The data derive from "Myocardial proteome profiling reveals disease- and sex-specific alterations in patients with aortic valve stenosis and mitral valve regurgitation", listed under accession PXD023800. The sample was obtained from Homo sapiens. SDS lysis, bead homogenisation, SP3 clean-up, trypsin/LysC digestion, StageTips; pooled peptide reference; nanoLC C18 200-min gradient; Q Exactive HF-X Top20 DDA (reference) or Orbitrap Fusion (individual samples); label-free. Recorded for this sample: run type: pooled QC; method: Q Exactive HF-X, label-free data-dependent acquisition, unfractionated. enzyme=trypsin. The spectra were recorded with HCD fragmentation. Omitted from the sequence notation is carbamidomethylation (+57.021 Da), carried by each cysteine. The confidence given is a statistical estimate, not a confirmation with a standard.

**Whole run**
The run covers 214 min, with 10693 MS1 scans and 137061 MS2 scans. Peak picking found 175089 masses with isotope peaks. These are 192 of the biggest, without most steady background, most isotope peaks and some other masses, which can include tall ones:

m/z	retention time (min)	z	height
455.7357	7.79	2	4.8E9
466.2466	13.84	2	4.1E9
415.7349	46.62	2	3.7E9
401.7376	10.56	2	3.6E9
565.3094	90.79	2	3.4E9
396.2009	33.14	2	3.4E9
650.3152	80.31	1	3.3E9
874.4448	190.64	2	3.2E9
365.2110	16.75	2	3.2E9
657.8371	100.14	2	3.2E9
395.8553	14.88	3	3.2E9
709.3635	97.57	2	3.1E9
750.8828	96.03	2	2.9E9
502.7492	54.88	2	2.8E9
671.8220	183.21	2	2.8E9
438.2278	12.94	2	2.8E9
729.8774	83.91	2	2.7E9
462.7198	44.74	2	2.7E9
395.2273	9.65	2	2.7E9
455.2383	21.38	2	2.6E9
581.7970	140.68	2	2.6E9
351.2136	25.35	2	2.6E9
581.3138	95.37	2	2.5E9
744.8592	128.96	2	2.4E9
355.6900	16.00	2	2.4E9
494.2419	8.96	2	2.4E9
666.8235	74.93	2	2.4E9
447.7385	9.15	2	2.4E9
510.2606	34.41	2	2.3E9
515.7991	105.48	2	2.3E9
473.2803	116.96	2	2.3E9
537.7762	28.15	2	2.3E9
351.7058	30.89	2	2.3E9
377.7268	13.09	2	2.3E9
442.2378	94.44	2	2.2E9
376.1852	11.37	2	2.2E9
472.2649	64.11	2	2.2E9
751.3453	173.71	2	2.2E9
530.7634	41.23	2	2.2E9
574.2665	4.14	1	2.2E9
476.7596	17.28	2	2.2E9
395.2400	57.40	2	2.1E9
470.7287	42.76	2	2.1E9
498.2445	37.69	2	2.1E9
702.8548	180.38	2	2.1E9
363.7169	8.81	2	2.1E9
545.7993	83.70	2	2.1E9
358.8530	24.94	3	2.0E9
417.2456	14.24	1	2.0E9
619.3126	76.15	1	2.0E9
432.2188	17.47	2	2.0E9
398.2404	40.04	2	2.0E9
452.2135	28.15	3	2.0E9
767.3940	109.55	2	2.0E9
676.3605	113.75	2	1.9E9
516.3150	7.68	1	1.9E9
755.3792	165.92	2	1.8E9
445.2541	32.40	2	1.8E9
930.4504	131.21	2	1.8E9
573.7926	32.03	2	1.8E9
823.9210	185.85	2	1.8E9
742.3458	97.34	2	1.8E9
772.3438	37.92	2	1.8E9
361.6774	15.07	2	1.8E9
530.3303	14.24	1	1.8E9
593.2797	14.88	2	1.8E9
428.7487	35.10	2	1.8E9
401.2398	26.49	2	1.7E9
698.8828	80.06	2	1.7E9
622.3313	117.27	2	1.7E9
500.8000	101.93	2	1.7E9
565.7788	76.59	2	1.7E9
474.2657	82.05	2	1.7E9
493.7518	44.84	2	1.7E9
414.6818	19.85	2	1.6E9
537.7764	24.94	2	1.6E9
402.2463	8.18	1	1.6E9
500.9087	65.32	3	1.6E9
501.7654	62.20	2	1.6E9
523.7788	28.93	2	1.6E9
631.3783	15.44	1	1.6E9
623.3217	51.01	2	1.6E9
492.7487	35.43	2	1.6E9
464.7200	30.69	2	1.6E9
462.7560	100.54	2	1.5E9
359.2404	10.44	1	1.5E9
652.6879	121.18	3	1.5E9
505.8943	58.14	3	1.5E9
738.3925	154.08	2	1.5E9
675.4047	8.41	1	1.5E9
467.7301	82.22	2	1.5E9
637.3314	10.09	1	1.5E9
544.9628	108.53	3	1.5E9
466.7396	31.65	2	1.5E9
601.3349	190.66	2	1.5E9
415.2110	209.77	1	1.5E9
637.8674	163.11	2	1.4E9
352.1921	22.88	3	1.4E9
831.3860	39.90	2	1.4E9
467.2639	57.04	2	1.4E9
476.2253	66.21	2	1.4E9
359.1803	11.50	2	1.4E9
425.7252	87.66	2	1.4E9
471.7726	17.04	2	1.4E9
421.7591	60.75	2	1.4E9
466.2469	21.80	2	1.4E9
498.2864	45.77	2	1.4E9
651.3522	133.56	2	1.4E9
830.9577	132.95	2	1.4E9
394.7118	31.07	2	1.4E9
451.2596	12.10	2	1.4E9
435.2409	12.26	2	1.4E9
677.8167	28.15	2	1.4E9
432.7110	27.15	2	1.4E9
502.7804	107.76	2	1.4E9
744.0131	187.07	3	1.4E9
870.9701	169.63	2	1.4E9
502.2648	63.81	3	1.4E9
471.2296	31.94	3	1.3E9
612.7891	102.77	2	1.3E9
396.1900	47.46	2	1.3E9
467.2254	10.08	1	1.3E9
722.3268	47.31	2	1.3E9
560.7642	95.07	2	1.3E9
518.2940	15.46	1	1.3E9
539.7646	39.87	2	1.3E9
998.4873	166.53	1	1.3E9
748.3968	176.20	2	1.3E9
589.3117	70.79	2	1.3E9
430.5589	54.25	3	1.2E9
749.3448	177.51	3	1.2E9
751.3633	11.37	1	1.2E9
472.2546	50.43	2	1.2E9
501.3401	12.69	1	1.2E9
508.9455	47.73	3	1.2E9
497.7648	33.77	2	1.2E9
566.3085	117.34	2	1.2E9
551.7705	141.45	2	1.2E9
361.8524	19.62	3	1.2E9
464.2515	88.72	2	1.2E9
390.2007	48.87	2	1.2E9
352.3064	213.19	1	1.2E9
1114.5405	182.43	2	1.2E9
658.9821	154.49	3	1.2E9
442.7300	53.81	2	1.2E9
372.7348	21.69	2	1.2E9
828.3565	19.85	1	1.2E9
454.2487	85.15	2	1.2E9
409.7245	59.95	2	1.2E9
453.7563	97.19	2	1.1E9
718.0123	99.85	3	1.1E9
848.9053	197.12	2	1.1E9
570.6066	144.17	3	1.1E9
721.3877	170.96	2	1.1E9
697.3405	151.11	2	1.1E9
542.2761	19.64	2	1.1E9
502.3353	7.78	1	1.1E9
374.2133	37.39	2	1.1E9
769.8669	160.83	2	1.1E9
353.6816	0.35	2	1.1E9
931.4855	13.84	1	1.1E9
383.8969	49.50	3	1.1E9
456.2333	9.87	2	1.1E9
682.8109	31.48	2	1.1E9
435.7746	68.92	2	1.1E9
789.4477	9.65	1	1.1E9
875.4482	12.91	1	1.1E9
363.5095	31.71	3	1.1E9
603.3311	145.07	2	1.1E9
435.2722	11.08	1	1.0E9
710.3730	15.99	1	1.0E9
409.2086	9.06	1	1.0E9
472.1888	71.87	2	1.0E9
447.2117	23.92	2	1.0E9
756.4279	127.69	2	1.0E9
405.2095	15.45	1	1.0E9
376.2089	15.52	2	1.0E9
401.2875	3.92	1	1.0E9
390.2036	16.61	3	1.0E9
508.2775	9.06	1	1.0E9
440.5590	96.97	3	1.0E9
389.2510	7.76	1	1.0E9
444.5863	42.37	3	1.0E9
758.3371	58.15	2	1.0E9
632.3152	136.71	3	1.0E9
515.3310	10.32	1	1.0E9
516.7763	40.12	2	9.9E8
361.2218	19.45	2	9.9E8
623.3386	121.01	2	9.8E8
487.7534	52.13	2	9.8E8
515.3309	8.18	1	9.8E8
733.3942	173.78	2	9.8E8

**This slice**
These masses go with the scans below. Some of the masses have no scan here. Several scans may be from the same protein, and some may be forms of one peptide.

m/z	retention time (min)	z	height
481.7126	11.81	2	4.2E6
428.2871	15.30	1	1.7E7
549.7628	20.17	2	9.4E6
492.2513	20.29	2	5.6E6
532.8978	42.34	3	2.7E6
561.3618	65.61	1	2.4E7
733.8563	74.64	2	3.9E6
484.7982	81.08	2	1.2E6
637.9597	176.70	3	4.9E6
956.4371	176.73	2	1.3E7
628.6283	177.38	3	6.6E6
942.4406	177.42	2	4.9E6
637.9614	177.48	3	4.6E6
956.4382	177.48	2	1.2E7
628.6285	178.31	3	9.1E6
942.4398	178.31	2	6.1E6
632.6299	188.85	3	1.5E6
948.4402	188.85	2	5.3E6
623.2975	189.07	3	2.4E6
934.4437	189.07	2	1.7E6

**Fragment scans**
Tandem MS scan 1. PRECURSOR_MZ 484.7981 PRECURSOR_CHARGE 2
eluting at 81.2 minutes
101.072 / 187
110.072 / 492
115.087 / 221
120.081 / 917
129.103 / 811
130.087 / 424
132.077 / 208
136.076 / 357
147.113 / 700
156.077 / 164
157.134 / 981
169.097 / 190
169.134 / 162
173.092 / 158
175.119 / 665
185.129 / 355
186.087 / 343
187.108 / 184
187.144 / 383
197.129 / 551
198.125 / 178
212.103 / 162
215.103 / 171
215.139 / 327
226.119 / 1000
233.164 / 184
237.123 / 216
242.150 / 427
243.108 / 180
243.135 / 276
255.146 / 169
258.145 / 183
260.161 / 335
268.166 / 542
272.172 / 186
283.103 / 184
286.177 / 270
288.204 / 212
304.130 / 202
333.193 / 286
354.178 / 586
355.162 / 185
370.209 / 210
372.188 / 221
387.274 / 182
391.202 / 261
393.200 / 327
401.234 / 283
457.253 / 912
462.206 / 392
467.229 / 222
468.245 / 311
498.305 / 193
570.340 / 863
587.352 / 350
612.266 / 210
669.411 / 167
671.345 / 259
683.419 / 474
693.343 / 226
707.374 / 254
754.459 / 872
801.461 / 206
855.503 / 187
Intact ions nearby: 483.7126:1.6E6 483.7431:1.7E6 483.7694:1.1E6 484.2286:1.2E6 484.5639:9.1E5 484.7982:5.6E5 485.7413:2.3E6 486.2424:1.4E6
Likeliest peptide: LTALLGQPR
Certainty: 99%
From: Very long-chain specific acyl-CoA dehydrogenase, mitochondrial (ACADVL, P49748)
Ion assignments: 101.072 immonium Q; 175.119 y1; 187.144 a2; 197.129 b2-H2O; 215.139 b2; 255.146 y2-NH3; 268.166 b3-H2O; 272.172 y2; 286.177 b3; 457.253 y4; 570.340 y5; 683.419 y6; 754.459 y7; 855.503 y8

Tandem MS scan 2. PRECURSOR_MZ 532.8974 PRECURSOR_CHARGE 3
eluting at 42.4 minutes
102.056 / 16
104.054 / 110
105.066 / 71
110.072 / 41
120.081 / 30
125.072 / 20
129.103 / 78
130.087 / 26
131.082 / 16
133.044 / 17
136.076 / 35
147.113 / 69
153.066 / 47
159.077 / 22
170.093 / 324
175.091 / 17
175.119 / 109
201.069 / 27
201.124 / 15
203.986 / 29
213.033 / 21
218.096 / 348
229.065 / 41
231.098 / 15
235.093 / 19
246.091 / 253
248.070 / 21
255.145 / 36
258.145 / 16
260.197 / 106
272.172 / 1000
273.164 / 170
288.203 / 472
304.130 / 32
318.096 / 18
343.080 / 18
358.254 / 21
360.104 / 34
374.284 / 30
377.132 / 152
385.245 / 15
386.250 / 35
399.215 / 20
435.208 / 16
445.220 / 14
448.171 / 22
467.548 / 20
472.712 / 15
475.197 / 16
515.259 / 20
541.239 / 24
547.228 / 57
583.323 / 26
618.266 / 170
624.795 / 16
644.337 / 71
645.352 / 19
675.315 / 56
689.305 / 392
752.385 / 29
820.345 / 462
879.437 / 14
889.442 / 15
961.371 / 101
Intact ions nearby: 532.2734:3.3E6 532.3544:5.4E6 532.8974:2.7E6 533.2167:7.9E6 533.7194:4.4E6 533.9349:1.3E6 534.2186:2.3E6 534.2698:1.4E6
Likeliest peptide: SCTEETHGFICQK
Certainty: 90%
From: C-type mannose receptor 2 (MRC2, Q9UBG0)
Ion assignments: 102.056 immonium E; 110.072 immonium H; 120.081 immonium F; 129.103 y1-H2O; 130.087 y1-NH3; 133.044 immonium C(cam); 147.113 y1; 248.070 b2; 258.145 y2-NH3; 435.208 y3; 445.220 y7++; 624.795 y10++; 675.315 y11++; 752.385 y6; 889.442 y7
Likely also present: NMMAACDPR, 2+, precursor 533.22. Ions: 175.119 y1; 246.091 b2; 272.172 y2; 377.132 b3; 448.171 b4; 618.266 y5; 689.305 y6; 820.345 y7

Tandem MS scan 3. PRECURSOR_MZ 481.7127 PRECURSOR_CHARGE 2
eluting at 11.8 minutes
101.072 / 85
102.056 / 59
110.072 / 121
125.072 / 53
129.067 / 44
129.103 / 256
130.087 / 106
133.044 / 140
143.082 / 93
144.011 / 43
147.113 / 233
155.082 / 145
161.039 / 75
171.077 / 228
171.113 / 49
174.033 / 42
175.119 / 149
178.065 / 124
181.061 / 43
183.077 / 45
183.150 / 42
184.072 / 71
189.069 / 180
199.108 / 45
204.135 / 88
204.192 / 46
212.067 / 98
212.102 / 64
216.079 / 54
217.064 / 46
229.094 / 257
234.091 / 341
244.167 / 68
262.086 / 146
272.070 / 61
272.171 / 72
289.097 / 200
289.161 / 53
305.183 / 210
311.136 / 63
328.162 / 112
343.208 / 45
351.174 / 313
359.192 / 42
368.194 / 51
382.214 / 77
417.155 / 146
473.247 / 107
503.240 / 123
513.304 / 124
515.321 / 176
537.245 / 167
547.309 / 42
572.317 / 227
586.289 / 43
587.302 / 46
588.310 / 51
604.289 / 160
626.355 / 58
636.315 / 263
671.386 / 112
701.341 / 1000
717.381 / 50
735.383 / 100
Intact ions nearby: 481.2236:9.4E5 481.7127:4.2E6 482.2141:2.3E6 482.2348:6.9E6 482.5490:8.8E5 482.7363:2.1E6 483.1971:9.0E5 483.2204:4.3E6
Likeliest peptide: CTPTCAPR
Certainty: 99%
From: a variant or close relative of Latent-transforming growth factor beta-binding protein 4 (LTBP4, Q8N2S1)
Ion assignments: 133.044 a1; 175.119 y1; 234.091 a2; 262.086 b2; 272.171 y2; 343.208 y3; 351.174 y6++; 503.240 y4; 604.289 y5; 701.341 y6

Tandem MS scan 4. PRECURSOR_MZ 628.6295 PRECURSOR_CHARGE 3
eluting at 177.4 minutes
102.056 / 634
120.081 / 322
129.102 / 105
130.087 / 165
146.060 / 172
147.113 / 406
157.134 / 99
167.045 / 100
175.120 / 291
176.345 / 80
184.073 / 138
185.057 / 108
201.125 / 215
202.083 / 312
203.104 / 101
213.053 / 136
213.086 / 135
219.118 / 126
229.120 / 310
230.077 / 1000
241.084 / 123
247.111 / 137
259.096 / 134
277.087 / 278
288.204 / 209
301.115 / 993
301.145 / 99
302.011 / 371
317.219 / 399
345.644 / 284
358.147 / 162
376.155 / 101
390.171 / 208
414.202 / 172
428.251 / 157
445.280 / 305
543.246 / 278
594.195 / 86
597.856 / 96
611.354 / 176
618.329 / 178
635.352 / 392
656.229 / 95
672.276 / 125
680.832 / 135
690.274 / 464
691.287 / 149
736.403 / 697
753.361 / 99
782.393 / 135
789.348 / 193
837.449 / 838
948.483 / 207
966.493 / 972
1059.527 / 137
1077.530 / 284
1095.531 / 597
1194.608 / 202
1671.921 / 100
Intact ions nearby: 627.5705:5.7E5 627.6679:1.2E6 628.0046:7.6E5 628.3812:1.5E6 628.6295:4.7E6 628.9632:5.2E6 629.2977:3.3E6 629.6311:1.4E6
Likeliest peptide: NDALEM(ox)VEETTW(kyn)QGLK
Certainty: 90%
From: Very long-chain specific acyl-CoA dehydrogenase, mitochondrial (ACADVL, P49748)
Ion assignments: 102.056 immonium E; 129.102 y1-H2O; 130.087 y1-NH3; 147.113 y1; 201.125 VE-CO internal; 202.083 a2; 203.104 TT internal; 213.053 b2-NH3; 219.118 M(ox)V-CO internal; 229.120 VE internal; 230.077 b2; 247.111 M(ox)V internal; 277.087 EM(ox) internal; 301.115 b3; 317.219 y3; 358.147 EM(ox)V-H2O internal; 376.155 EM(ox)V internal; 390.171 LEM(ox) internal; 414.202 b4; 428.251 y4-NH3; 445.280 y4; 543.246 b5; 618.329 y5-NH3; 635.352 y5; 672.276 b6-H2O; 690.274 b6; 736.403 y6; 789.348 b7; 837.449 y7; 948.483 y8-H2O; 966.493 y8; 1077.530 y9-H2O; 1095.531 y9; 1194.608 y10

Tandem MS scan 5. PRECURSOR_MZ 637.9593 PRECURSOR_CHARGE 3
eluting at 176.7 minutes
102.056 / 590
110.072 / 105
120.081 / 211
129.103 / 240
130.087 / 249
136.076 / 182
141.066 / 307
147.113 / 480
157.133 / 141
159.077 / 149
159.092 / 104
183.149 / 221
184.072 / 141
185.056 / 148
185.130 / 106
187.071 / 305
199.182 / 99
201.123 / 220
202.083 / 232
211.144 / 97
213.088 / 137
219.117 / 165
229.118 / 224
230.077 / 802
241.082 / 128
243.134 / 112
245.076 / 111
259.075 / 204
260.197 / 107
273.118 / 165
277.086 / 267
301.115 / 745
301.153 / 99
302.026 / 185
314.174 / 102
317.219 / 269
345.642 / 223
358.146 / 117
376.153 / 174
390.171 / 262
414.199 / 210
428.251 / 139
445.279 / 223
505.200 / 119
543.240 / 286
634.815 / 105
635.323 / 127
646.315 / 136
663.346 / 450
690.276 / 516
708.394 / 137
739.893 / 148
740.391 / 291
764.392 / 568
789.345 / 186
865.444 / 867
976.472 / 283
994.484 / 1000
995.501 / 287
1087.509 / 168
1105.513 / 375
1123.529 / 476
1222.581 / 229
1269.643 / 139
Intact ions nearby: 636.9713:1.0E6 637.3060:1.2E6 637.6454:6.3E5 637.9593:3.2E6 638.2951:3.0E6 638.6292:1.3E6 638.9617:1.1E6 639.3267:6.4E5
Against scan 4, the neutral mass is about 27.99 Da heavier. Shared peaks include scan 4's b3, b4, b5, b6, b7, y1, y3 and y4. Shifted by that mass: scan 4's y5 to 663.346, y6 to 764.392, y7 to 865.444, y8 to 994.484, y9 to 1123.529.
Likeliest peptide: NDALEM(ox)VEETTW(diox)QGLK
Certainty: 90%
From: Very long-chain specific acyl-CoA dehydrogenase, mitochondrial (ACADVL, P49748)
Ion assignments: 102.056 immonium E; 129.103 y1-H2O; 130.087 y1-NH3; 147.113 y1; 157.133 AL-CO internal; 159.077 DA-CO internal; 159.092 immonium W; 185.130 AL internal; 187.071 DA internal; 201.123 VE-CO internal; 202.083 a2; 229.118 VE internal; 230.077 b2; 243.134 LE internal; 259.075 EM(ox)-H2O internal; 260.197 y2; 273.118 a3; 277.086 EM(ox) internal; 301.115 b3; 314.174 ALE internal; 317.219 y3; 358.146 EM(ox)V-H2O internal; 376.153 EM(ox)V internal; 390.171 LEM(ox) internal; 414.199 b4; 428.251 y4-NH3; 445.279 y4; 505.200 EM(ox)VE internal; 543.240 b5; 646.315 y5-NH3; 663.346 y5; 690.276 b6; 764.392 y6; 789.345 b7; 865.444 y7; 976.472 y8-H2O; 994.484 y8; 1105.513 y9-H2O; 1123.529 y9; 1222.581 y10

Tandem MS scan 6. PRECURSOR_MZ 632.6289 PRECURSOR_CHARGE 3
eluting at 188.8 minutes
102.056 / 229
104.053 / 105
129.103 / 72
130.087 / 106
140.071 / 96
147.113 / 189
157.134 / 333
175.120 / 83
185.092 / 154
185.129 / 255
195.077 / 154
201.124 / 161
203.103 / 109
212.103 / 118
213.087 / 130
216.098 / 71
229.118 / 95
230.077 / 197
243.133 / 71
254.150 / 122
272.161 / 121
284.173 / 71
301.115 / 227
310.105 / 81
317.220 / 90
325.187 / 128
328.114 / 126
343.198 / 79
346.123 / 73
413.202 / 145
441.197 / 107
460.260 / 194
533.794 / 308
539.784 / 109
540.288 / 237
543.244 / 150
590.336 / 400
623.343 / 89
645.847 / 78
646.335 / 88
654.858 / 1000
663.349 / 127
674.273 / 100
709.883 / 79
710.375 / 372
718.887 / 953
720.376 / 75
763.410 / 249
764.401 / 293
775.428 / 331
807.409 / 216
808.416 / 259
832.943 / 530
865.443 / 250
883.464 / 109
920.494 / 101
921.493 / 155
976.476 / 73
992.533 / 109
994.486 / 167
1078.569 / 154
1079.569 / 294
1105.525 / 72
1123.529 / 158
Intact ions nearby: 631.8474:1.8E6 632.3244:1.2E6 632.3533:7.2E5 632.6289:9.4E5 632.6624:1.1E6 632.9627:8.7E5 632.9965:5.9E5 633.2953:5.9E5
Relative to scan 5, this peptide measures about 15.99 Da lighter. The peaks in common include that scan's b5, y1, y3, y5, y6, y7, y8 and y9.
Likeliest peptide: NDALEMVEETTW(diox)QGLK
Certainty: 85%
From: Very long-chain specific acyl-CoA dehydrogenase, mitochondrial (ACADVL, P49748)
Ion assignments: 102.056 immonium E; 104.053 immonium M; 129.103 y1-H2O; 130.087 y1-NH3; 147.113 y1; 230.077 b2; 301.115 b3; 317.220 y3; 543.244 b5; 663.349 y5; 764.401 y6; 865.443 y7; 976.476 y8-H2O; 994.486 y8; 1105.525 y9-H2O; 1123.529 y9

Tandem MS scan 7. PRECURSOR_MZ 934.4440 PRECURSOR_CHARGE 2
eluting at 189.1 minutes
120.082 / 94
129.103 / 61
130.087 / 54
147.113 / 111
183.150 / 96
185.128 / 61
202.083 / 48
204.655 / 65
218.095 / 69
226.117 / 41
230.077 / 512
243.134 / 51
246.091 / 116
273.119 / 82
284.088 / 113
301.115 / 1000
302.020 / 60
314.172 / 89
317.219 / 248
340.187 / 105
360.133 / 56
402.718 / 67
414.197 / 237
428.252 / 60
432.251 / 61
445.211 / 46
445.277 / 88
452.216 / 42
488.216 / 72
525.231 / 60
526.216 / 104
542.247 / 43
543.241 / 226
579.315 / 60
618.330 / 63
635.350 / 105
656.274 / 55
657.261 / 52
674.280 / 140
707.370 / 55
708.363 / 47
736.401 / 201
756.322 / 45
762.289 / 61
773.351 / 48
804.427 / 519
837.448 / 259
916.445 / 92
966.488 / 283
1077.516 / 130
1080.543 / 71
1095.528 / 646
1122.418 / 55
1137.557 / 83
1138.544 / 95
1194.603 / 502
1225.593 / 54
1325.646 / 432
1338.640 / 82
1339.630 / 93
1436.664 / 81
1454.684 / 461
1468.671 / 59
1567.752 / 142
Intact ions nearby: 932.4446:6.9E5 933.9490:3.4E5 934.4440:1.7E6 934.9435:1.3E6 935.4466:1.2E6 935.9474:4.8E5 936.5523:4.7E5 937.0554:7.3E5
Compared with scan 4, the neutral mass is about 15.99 Da lighter. Shared peaks include that scan's y3, y4, y5, y6, y7, y8, y9 and y10. Shifted by that mass: scan 4's b6 to 674.280, b7 to 773.351.
Likeliest peptide: NDALEMVEETTW(kyn)QGLK
Certainty: 90%
From: Very long-chain specific acyl-CoA dehydrogenase, mitochondrial (ACADVL, P49748)
Ion assignments: 129.103 y1-H2O; 130.087 y1-NH3; 147.113 y1; 185.128 AL internal; 202.083 a2; 230.077 b2; 243.134 LE internal; 273.119 a3; 284.088 b3-NH3; 301.115 b3; 314.172 ALE internal; 317.219 y3; 414.197 b4; 428.252 y4-NH3; 445.211 ALEM internal; 445.277 y4; 525.231 b5-H2O; 526.216 b5-NH3; 543.241 b5; 618.330 y5-NH3; 635.350 y5; 656.274 b6-H2O; 657.261 b6-NH3; 674.280 b6; 736.401 y6; 756.322 b7-NH3; 773.351 b7; 837.448 y7; 966.488 y8; 1077.516 y9-H2O; 1095.528 y9; 1194.603 y10; 1325.646 y11; 1436.664 y12-H2O; 1454.684 y12; 1567.752 y13

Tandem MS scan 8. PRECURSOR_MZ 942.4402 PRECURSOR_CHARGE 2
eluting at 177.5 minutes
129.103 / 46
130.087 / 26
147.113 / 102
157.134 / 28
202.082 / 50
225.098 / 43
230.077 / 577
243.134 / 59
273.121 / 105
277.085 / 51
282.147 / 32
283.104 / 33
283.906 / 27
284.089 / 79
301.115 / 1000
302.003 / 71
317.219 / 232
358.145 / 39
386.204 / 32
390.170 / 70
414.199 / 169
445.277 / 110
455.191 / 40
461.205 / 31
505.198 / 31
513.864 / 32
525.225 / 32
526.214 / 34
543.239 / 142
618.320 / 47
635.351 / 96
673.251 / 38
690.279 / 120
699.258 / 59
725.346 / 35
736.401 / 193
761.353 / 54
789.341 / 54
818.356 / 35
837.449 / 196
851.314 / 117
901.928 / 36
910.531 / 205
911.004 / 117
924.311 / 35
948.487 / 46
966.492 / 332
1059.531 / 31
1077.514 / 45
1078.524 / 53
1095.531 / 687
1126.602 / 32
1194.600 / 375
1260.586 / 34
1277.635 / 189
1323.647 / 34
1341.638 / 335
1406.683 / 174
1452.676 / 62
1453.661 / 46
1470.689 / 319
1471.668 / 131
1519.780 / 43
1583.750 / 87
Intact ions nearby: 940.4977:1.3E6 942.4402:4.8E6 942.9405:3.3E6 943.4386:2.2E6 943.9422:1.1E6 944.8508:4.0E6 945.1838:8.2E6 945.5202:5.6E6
Same neutral mass as scan 4, at another charge and at about the same time. The peaks in common include that scan's y3, y4, y5, y6, y7, y8, y9 and y10.
Likeliest peptide: NDALEM(ox)VEETTW(kyn)QGLK
Certainty: 90%
From: Very long-chain specific acyl-CoA dehydrogenase, mitochondrial (ACADVL, P49748)
Ion assignments: 129.103 y1-H2O; 130.087 y1-NH3; 147.113 y1; 202.082 a2; 230.077 b2; 243.134 LE internal; 273.121 a3; 277.085 EM(ox) internal; 283.104 b3-H2O; 284.089 b3-NH3; 301.115 b3; 317.219 y3; 386.204 a4; 390.170 LEM(ox) internal; 414.199 b4; 445.277 y4; 461.205 ALEM(ox) internal; 505.198 EM(ox)VE internal; 525.225 b5-H2O; 526.214 b5-NH3; 543.239 b5; 618.320 y5-NH3; 635.351 y5; 673.251 b6-NH3; 690.279 b6; 725.346 b7-CH4SO; 736.401 y6; 761.353 a7; 789.341 b7; 837.449 y7; 948.487 y8-H2O; 966.492 y8; 1077.514 y9-H2O; 1078.524 y9-H2O isotope; 1095.531 y9; 1194.600 y10; 1277.635 y11-CH4SO; 1341.638 y11; 1406.683 y12-CH4SO; 1452.676 y12-H2O; 1453.661 y12-NH3; 1470.689 y12; 1583.750 y13

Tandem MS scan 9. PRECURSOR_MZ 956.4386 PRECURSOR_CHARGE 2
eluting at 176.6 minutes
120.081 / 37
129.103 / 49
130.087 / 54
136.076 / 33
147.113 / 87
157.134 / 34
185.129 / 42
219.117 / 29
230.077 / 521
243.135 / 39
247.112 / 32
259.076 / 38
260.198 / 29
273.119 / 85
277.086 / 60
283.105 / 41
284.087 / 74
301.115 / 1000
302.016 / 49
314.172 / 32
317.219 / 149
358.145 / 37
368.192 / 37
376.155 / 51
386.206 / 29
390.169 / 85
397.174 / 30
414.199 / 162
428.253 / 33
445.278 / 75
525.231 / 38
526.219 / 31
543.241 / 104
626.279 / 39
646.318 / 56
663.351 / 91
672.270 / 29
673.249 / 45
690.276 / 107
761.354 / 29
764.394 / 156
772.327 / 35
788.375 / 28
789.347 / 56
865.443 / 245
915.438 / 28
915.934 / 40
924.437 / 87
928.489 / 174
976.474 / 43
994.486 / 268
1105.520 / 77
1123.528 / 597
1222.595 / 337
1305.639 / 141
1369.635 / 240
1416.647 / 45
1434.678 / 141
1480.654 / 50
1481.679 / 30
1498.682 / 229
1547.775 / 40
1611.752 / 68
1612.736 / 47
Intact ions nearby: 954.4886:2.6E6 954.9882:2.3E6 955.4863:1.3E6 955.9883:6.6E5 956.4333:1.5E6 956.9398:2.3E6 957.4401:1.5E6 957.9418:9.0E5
Same neutral mass as scan 5, at another charge and at about the same time. Shared peaks include that scan's y3, y4, y5, y6, y7, y8, y9 and y10.
Likeliest peptide: NDALEM(ox)VEETTW(diox)QGLK
Certainty: 90%
From: Very long-chain specific acyl-CoA dehydrogenase, mitochondrial (ACADVL, P49748)
Ion assignments: 129.103 y1-H2O; 130.087 y1-NH3; 147.113 y1; 157.134 AL-CO internal; 185.129 AL internal; 219.117 M(ox)V-CO internal; 230.077 b2; 243.135 LE internal; 247.112 M(ox)V internal; 259.076 EM(ox)-H2O internal; 260.198 y2; 273.119 a3; 277.086 EM(ox) internal; 283.105 b3-H2O; 284.087 b3-NH3; 301.115 b3; 314.172 ALE internal; 317.219 y3; 358.145 EM(ox)V-H2O internal; 376.155 EM(ox)V internal; 386.206 a4; 390.169 LEM(ox) internal; 397.174 b4-NH3; 414.199 b4; 428.253 y4-NH3; 445.278 y4; 525.231 b5-H2O; 526.219 b5-NH3; 543.241 b5; 626.279 b6-CH4SO; 646.318 y5-NH3; 663.351 y5; 672.270 b6-H2O; 673.249 b6-NH3; 690.276 b6; 761.354 a7; 764.394 y6; 772.327 b7-NH3; 789.347 b7; 865.443 y7; 924.437 parent-CH4SO++; 976.474 y8-H2O; 994.486 y8; 1105.520 y9-H2O; 1123.528 y9; 1222.595 y10; 1305.639 y11-CH4SO; 1369.635 y11; 1434.678 y12-CH4SO; 1480.654 y12-H2O; 1498.682 y12; 1611.752 y13

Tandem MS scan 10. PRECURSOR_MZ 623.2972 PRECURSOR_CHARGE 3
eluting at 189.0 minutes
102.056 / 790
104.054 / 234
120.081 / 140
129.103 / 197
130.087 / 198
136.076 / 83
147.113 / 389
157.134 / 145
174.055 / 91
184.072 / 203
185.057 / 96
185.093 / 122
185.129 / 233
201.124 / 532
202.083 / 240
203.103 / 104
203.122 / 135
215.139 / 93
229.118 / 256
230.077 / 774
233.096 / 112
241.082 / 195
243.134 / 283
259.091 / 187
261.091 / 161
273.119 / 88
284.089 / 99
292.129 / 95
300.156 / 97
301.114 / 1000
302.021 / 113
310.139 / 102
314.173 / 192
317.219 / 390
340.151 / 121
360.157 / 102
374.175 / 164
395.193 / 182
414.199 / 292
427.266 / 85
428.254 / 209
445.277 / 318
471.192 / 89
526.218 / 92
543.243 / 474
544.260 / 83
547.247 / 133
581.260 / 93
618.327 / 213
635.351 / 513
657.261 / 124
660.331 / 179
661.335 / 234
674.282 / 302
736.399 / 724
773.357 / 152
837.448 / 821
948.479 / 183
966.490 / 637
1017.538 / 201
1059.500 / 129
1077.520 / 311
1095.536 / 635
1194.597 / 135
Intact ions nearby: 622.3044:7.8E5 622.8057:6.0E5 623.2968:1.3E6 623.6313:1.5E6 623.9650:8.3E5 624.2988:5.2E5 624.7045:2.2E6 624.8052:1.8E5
The same neutral mass as scan 7, at another charge and at about the same time. The peaks in common include that scan's y3, y4, y5, y6, y7, y8, y9 and y10.
Likeliest peptide: NDALEMVEETTW(kyn)QGLK
Certainty: 90%
From: Very long-chain specific acyl-CoA dehydrogenase, mitochondrial (ACADVL, P49748)
Ion assignments: 102.056 immonium E; 104.054 immonium M; 129.103 y1-H2O; 130.087 y1-NH3; 147.113 y1; 157.134 AL-CO internal; 185.093 TT-H2O internal; 185.129 AL internal; 201.124 VE-CO internal; 202.083 a2; 203.103 TT internal; 215.139 LE-CO internal; 229.118 VE internal; 230.077 b2; 233.096 EM-CO internal; 241.082 EE-H2O internal; 243.134 LE internal; 259.091 EE internal; 261.091 EM internal; 273.119 a3; 284.089 b3-NH3; 292.129 TW(kyn) internal; 300.156 DAL internal; 301.114 b3; 314.173 ALE internal; 317.219 y3; 360.157 EMV internal; 374.175 LEM internal; 414.199 b4; 427.266 y4-H2O; 428.254 y4-NH3; 445.277 y4; 526.218 b5-NH3; 543.243 b5; 618.327 y5-NH3; 635.351 y5; 657.261 b6-NH3; 674.282 b6; 736.399 y6; 773.357 b7; 837.448 y7; 948.479 y8-H2O; 966.490 y8; 1077.520 y9-H2O; 1095.536 y9; 1194.597 y10

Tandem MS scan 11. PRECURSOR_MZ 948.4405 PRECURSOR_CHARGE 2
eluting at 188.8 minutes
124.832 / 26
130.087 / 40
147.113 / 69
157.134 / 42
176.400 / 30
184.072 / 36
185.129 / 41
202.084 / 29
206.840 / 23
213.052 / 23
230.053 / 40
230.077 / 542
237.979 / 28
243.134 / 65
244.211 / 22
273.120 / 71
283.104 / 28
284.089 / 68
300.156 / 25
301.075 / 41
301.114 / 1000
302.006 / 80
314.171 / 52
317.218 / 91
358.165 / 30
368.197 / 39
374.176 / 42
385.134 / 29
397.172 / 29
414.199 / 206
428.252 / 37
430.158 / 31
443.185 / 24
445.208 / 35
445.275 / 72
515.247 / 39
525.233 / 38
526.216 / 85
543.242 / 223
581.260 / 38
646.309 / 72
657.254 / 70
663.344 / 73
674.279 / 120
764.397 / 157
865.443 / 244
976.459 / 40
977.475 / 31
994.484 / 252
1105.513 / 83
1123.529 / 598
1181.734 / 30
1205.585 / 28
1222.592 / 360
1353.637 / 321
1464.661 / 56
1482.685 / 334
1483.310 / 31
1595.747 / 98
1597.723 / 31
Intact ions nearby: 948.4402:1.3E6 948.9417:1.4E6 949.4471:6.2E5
Same neutral mass as scan 6, in a different charge state and at about the same time. Recurring here: that scan's b5, y1, y3, y5, y6, y7, y8 and y9.
Likeliest peptide: NDALEMVEETTW(diox)QGLK
Certainty: 90%
From: Very long-chain specific acyl-CoA dehydrogenase, mitochondrial (ACADVL, P49748)
Ion assignments: 130.087 y1-NH3; 147.113 y1; 157.134 AL-CO internal; 185.129 AL internal; 202.084 a2; 213.052 b2-NH3; 230.077 b2; 243.134 LE internal; 273.120 a3; 283.104 b3-H2O; 284.089 b3-NH3; 300.156 DAL internal; 301.114 b3; 314.171 ALE internal; 317.218 y3; 374.176 LEM internal; 397.172 b4-NH3; 414.199 b4; 428.252 y4-NH3; 445.275 y4; 515.247 a5; 525.233 b5-H2O; 526.216 b5-NH3; 543.242 b5; 657.254 b6-NH3; 663.344 y5; 674.279 b6; 764.397 y6; 865.443 y7; 994.484 y8; 1105.513 y9-H2O; 1123.529 y9; 1222.592 y10; 1353.637 y11; 1464.661 y12-H2O; 1482.685 y12; 1595.747 y13

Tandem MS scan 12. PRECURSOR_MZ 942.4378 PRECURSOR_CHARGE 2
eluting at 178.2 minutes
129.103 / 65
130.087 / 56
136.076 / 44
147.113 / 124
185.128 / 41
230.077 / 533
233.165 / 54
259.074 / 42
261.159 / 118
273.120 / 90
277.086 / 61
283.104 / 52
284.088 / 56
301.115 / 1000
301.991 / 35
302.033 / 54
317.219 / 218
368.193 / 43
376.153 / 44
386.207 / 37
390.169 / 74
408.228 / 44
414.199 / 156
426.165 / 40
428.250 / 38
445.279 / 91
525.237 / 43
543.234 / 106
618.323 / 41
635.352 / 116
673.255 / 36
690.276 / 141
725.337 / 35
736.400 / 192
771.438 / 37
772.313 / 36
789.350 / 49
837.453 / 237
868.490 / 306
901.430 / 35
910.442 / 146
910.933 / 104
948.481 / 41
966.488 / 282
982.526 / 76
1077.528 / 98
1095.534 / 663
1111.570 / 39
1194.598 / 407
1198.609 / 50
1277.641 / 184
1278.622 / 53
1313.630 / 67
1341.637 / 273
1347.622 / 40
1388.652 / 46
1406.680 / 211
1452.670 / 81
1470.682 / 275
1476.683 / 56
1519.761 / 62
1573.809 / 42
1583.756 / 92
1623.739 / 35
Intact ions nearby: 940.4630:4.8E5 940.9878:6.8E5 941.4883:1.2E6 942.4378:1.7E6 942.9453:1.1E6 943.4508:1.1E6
Same precursor as scan 8. The peaks in common include that scan's y6, y7, y8, y9, y10, y11, y12 and y13.
Likeliest peptide: NDALEM(ox)VEETTW(kyn)QGLK
Certainty: 90%
From: Very long-chain specific acyl-CoA dehydrogenase, mitochondrial (ACADVL, P49748)
Ion assignments: 129.103 y1-H2O; 130.087 y1-NH3; 147.113 y1; 185.128 AL internal; 230.077 b2; 259.074 EM(ox)-H2O internal; 273.120 a3; 277.086 EM(ox) internal; 283.104 b3-H2O; 284.088 b3-NH3; 301.115 b3; 317.219 y3; 376.153 EM(ox)V internal; 386.207 a4; 390.169 LEM(ox) internal; 414.199 b4; 428.250 y4-NH3; 445.279 y4; 525.237 b5-H2O; 618.323 y5-NH3; 635.352 y5; 673.255 b6-NH3; 690.276 b6; 736.400 y6; 772.313 b7-NH3; 789.350 b7; 837.453 y7; 910.442 parent-CH4SO++; 948.481 y8-H2O; 966.488 y8; 1077.528 y9-H2O; 1095.534 y9; 1194.598 y10; 1277.641 y11-CH4SO; 1341.637 y11; 1406.680 y12-CH4SO; 1452.670 y12-H2O; 1470.682 y12; 1519.761 y13-CH4SO; 1583.756 y13

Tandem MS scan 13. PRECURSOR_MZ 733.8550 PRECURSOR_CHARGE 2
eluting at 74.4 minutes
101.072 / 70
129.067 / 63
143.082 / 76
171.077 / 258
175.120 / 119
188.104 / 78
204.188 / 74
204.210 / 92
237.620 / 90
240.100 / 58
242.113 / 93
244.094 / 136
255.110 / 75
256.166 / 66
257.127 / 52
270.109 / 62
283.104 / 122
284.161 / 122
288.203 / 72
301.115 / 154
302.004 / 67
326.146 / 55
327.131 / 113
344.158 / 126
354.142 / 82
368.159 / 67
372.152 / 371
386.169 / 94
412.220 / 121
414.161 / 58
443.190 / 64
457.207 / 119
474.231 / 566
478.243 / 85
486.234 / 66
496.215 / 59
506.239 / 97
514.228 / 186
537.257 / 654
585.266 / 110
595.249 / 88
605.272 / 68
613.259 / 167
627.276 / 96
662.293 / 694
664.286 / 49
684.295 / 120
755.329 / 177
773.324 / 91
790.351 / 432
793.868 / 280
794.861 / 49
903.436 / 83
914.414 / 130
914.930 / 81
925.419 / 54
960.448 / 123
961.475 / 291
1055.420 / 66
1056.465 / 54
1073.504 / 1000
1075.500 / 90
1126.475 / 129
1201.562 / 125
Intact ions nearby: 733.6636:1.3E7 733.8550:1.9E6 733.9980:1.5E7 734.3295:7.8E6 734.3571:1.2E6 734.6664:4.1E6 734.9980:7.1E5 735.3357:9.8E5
Likeliest peptide: unidentified

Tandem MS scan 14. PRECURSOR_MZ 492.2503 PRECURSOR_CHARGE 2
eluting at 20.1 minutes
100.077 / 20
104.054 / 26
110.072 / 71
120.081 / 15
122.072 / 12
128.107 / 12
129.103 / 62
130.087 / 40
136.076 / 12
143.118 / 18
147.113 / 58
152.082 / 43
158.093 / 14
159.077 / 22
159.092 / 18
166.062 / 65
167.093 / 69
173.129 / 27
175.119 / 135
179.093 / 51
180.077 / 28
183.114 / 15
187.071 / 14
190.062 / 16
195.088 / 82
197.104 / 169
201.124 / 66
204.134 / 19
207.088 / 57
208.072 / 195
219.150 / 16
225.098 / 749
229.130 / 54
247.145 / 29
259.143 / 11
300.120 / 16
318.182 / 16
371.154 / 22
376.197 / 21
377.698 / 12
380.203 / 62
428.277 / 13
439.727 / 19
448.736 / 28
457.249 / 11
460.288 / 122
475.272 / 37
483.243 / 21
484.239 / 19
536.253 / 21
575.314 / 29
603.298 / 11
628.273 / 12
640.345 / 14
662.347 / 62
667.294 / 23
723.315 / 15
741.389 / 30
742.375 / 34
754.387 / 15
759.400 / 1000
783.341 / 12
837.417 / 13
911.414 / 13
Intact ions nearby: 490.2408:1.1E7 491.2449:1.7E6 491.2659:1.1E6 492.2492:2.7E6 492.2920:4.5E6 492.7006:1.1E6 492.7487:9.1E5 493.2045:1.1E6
Likeliest peptide: SHPSDALTR
Certainty: 99%
From: Very long-chain specific acyl-CoA dehydrogenase, mitochondrial (ACADVL, P49748)
Ion assignments: 110.072 immonium H; 158.093 y1-NH3; 159.077 DA-CO internal; 175.119 y1; 187.071 DA internal; 197.104 a2; 207.088 b2-H2O; 225.098 b2; 259.143 y2-NH3; 300.120 PSD internal; 371.154 PSDA internal; 380.203 y7++; 439.727 y8-H2O++; 448.736 y8++; 460.288 y4; 483.243 parent-H2O++; 484.239 PSDAL internal; 575.314 y5; 662.347 y6; 741.389 y7-H2O; 742.375 y7-NH3; 759.400 y7

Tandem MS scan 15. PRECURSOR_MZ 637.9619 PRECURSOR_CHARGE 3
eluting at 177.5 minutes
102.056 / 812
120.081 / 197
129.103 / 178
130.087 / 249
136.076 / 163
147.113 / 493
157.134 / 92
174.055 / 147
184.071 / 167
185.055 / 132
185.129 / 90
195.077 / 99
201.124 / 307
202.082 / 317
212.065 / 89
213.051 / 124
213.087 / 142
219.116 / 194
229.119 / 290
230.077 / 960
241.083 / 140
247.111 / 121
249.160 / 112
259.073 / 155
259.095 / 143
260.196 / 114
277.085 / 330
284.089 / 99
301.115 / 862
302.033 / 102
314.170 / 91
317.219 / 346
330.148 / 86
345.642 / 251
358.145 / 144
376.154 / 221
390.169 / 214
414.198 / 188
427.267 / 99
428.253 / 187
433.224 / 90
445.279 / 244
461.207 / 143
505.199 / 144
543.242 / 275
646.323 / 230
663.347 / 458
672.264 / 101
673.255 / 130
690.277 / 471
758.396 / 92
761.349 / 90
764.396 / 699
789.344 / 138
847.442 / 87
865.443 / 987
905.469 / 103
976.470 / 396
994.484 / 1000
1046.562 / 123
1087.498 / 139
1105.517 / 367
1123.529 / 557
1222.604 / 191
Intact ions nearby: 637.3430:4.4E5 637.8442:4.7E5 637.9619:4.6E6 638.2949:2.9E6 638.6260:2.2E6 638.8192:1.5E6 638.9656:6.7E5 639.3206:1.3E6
Same neutral mass as scan 9, at another charge. The peaks in common include scan 9's y3, y4, y5, y6, y7, y8, y9 and y10.
Likeliest peptide: NDALEM(ox)VEETTW(diox)QGLK
Certainty: 90%
From: Very long-chain specific acyl-CoA dehydrogenase, mitochondrial (ACADVL, P49748)
Ion assignments: 102.056 immonium E; 129.103 y1-H2O; 130.087 y1-NH3; 147.113 y1; 157.134 AL-CO internal; 185.129 AL internal; 201.124 VE-CO internal; 202.082 a2; 212.065 b2-H2O; 213.051 b2-NH3; 219.116 M(ox)V-CO internal; 229.119 VE internal; 230.077 b2; 241.083 EE-H2O internal; 247.111 M(ox)V internal; 259.073 EM(ox)-H2O internal; 259.095 EE internal; 260.196 y2; 277.085 EM(ox) internal; 284.089 b3-NH3; 301.115 b3; 314.170 ALE internal; 317.219 y3; 358.145 EM(ox)V-H2O internal; 376.154 EM(ox)V internal; 390.169 LEM(ox) internal; 414.198 b4; 427.267 y4-H2O; 428.253 y4-NH3; 433.224 y7++; 445.279 y4; 461.207 ALEM(ox) internal; 505.199 EM(ox)VE internal; 543.242 b5; 646.323 y5-NH3; 663.347 y5; 672.264 b6-H2O; 673.255 b6-NH3; 690.277 b6; 761.349 a7; 764.396 y6; 789.344 b7; 865.443 y7; 976.470 y8-H2O; 994.484 y8; 1105.517 y9-H2O; 1123.529 y9; 1222.604 y10

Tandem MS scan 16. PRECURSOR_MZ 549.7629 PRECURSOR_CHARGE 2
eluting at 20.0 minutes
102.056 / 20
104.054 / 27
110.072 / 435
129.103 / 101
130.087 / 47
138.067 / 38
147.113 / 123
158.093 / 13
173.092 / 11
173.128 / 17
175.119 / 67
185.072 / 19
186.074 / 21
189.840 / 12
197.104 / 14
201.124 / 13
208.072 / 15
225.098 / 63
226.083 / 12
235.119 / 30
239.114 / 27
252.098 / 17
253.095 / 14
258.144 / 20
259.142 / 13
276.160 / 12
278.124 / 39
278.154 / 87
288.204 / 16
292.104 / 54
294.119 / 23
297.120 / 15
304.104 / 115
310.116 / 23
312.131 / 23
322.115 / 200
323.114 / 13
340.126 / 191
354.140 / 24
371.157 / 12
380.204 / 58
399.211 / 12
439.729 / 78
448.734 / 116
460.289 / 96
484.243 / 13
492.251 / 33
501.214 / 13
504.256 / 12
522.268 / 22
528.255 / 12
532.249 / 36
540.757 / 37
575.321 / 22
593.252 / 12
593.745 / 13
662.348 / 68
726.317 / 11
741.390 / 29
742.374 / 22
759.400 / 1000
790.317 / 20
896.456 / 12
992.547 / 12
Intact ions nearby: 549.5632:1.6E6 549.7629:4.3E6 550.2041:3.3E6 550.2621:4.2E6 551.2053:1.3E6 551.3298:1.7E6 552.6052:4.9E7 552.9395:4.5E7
Relative to scan 14, the neutral mass is about 115.03 Da heavier. The peaks in common include scan 14's y1, y4, y5, y6, y7, y7++ and y8++. Moved by the same mass: scan 14's b2 to 340.126 (b3 here).
Likeliest peptide: DSHPSDALTR
Certainty: 99%
From: Very long-chain specific acyl-CoA dehydrogenase, mitochondrial (ACADVL, P49748)
Ion assignments: 110.072 immonium H; 158.093 y1-NH3; 175.119 y1; 197.104 SH-CO internal; 225.098 SH internal; 235.119 HP internal; 259.142 y2-NH3; 312.131 a3; 322.115 b3-H2O; 340.126 b3; 371.157 PSDA internal; 380.204 y7++; 439.729 y8-H2O++; 448.734 y8++; 460.289 y4; 484.243 PSDAL internal; 492.251 y9++; 540.757 parent-H2O++; 575.321 y5; 662.348 y6; 741.390 y7-H2O; 742.374 y7-NH3; 759.400 y7; 896.456 y8

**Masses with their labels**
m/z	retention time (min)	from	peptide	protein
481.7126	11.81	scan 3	CTPTCAPR	a variant or close relative of LTBP4
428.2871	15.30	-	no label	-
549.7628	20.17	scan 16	DSHPSDALTR	ACADVL
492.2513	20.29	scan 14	SHPSDALTR	ACADVL
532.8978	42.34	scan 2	SCTEETHGFICQK	MRC2
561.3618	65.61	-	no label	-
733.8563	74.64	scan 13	no label	-
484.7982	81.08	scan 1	LTALLGQPR	ACADVL
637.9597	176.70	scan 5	NDALEM(ox)VEETTW(diox)QGLK	ACADVL
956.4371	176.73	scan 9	NDALEM(ox)VEETTW(diox)QGLK	ACADVL
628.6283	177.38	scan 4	NDALEM(ox)VEETTW(kyn)QGLK	ACADVL
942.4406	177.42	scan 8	NDALEM(ox)VEETTW(kyn)QGLK	ACADVL
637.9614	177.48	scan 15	NDALEM(ox)VEETTW(diox)QGLK	ACADVL
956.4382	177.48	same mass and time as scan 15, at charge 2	NDALEM(ox)VEETTW(diox)QGLK	ACADVL
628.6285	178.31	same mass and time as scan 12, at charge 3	NDALEM(ox)VEETTW(kyn)QGLK	ACADVL
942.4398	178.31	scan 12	NDALEM(ox)VEETTW(kyn)QGLK	ACADVL
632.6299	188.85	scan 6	NDALEMVEETTW(diox)QGLK	ACADVL
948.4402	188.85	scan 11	NDALEMVEETTW(diox)QGLK	ACADVL
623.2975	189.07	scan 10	NDALEMVEETTW(kyn)QGLK	ACADVL
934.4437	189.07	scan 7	NDALEMVEETTW(kyn)QGLK	ACADVL

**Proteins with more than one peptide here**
- Scans 1, 4, 5, 6, 7, 8, 9, 10, 11, 12, 14, 15 and 16: 4 peptides of Very long-chain specific acyl-CoA dehydrogenase, mitochondrial (ACADVL, P49748). These scans cover residues 24-32, 53-62 and 122-137 of its 655 residues.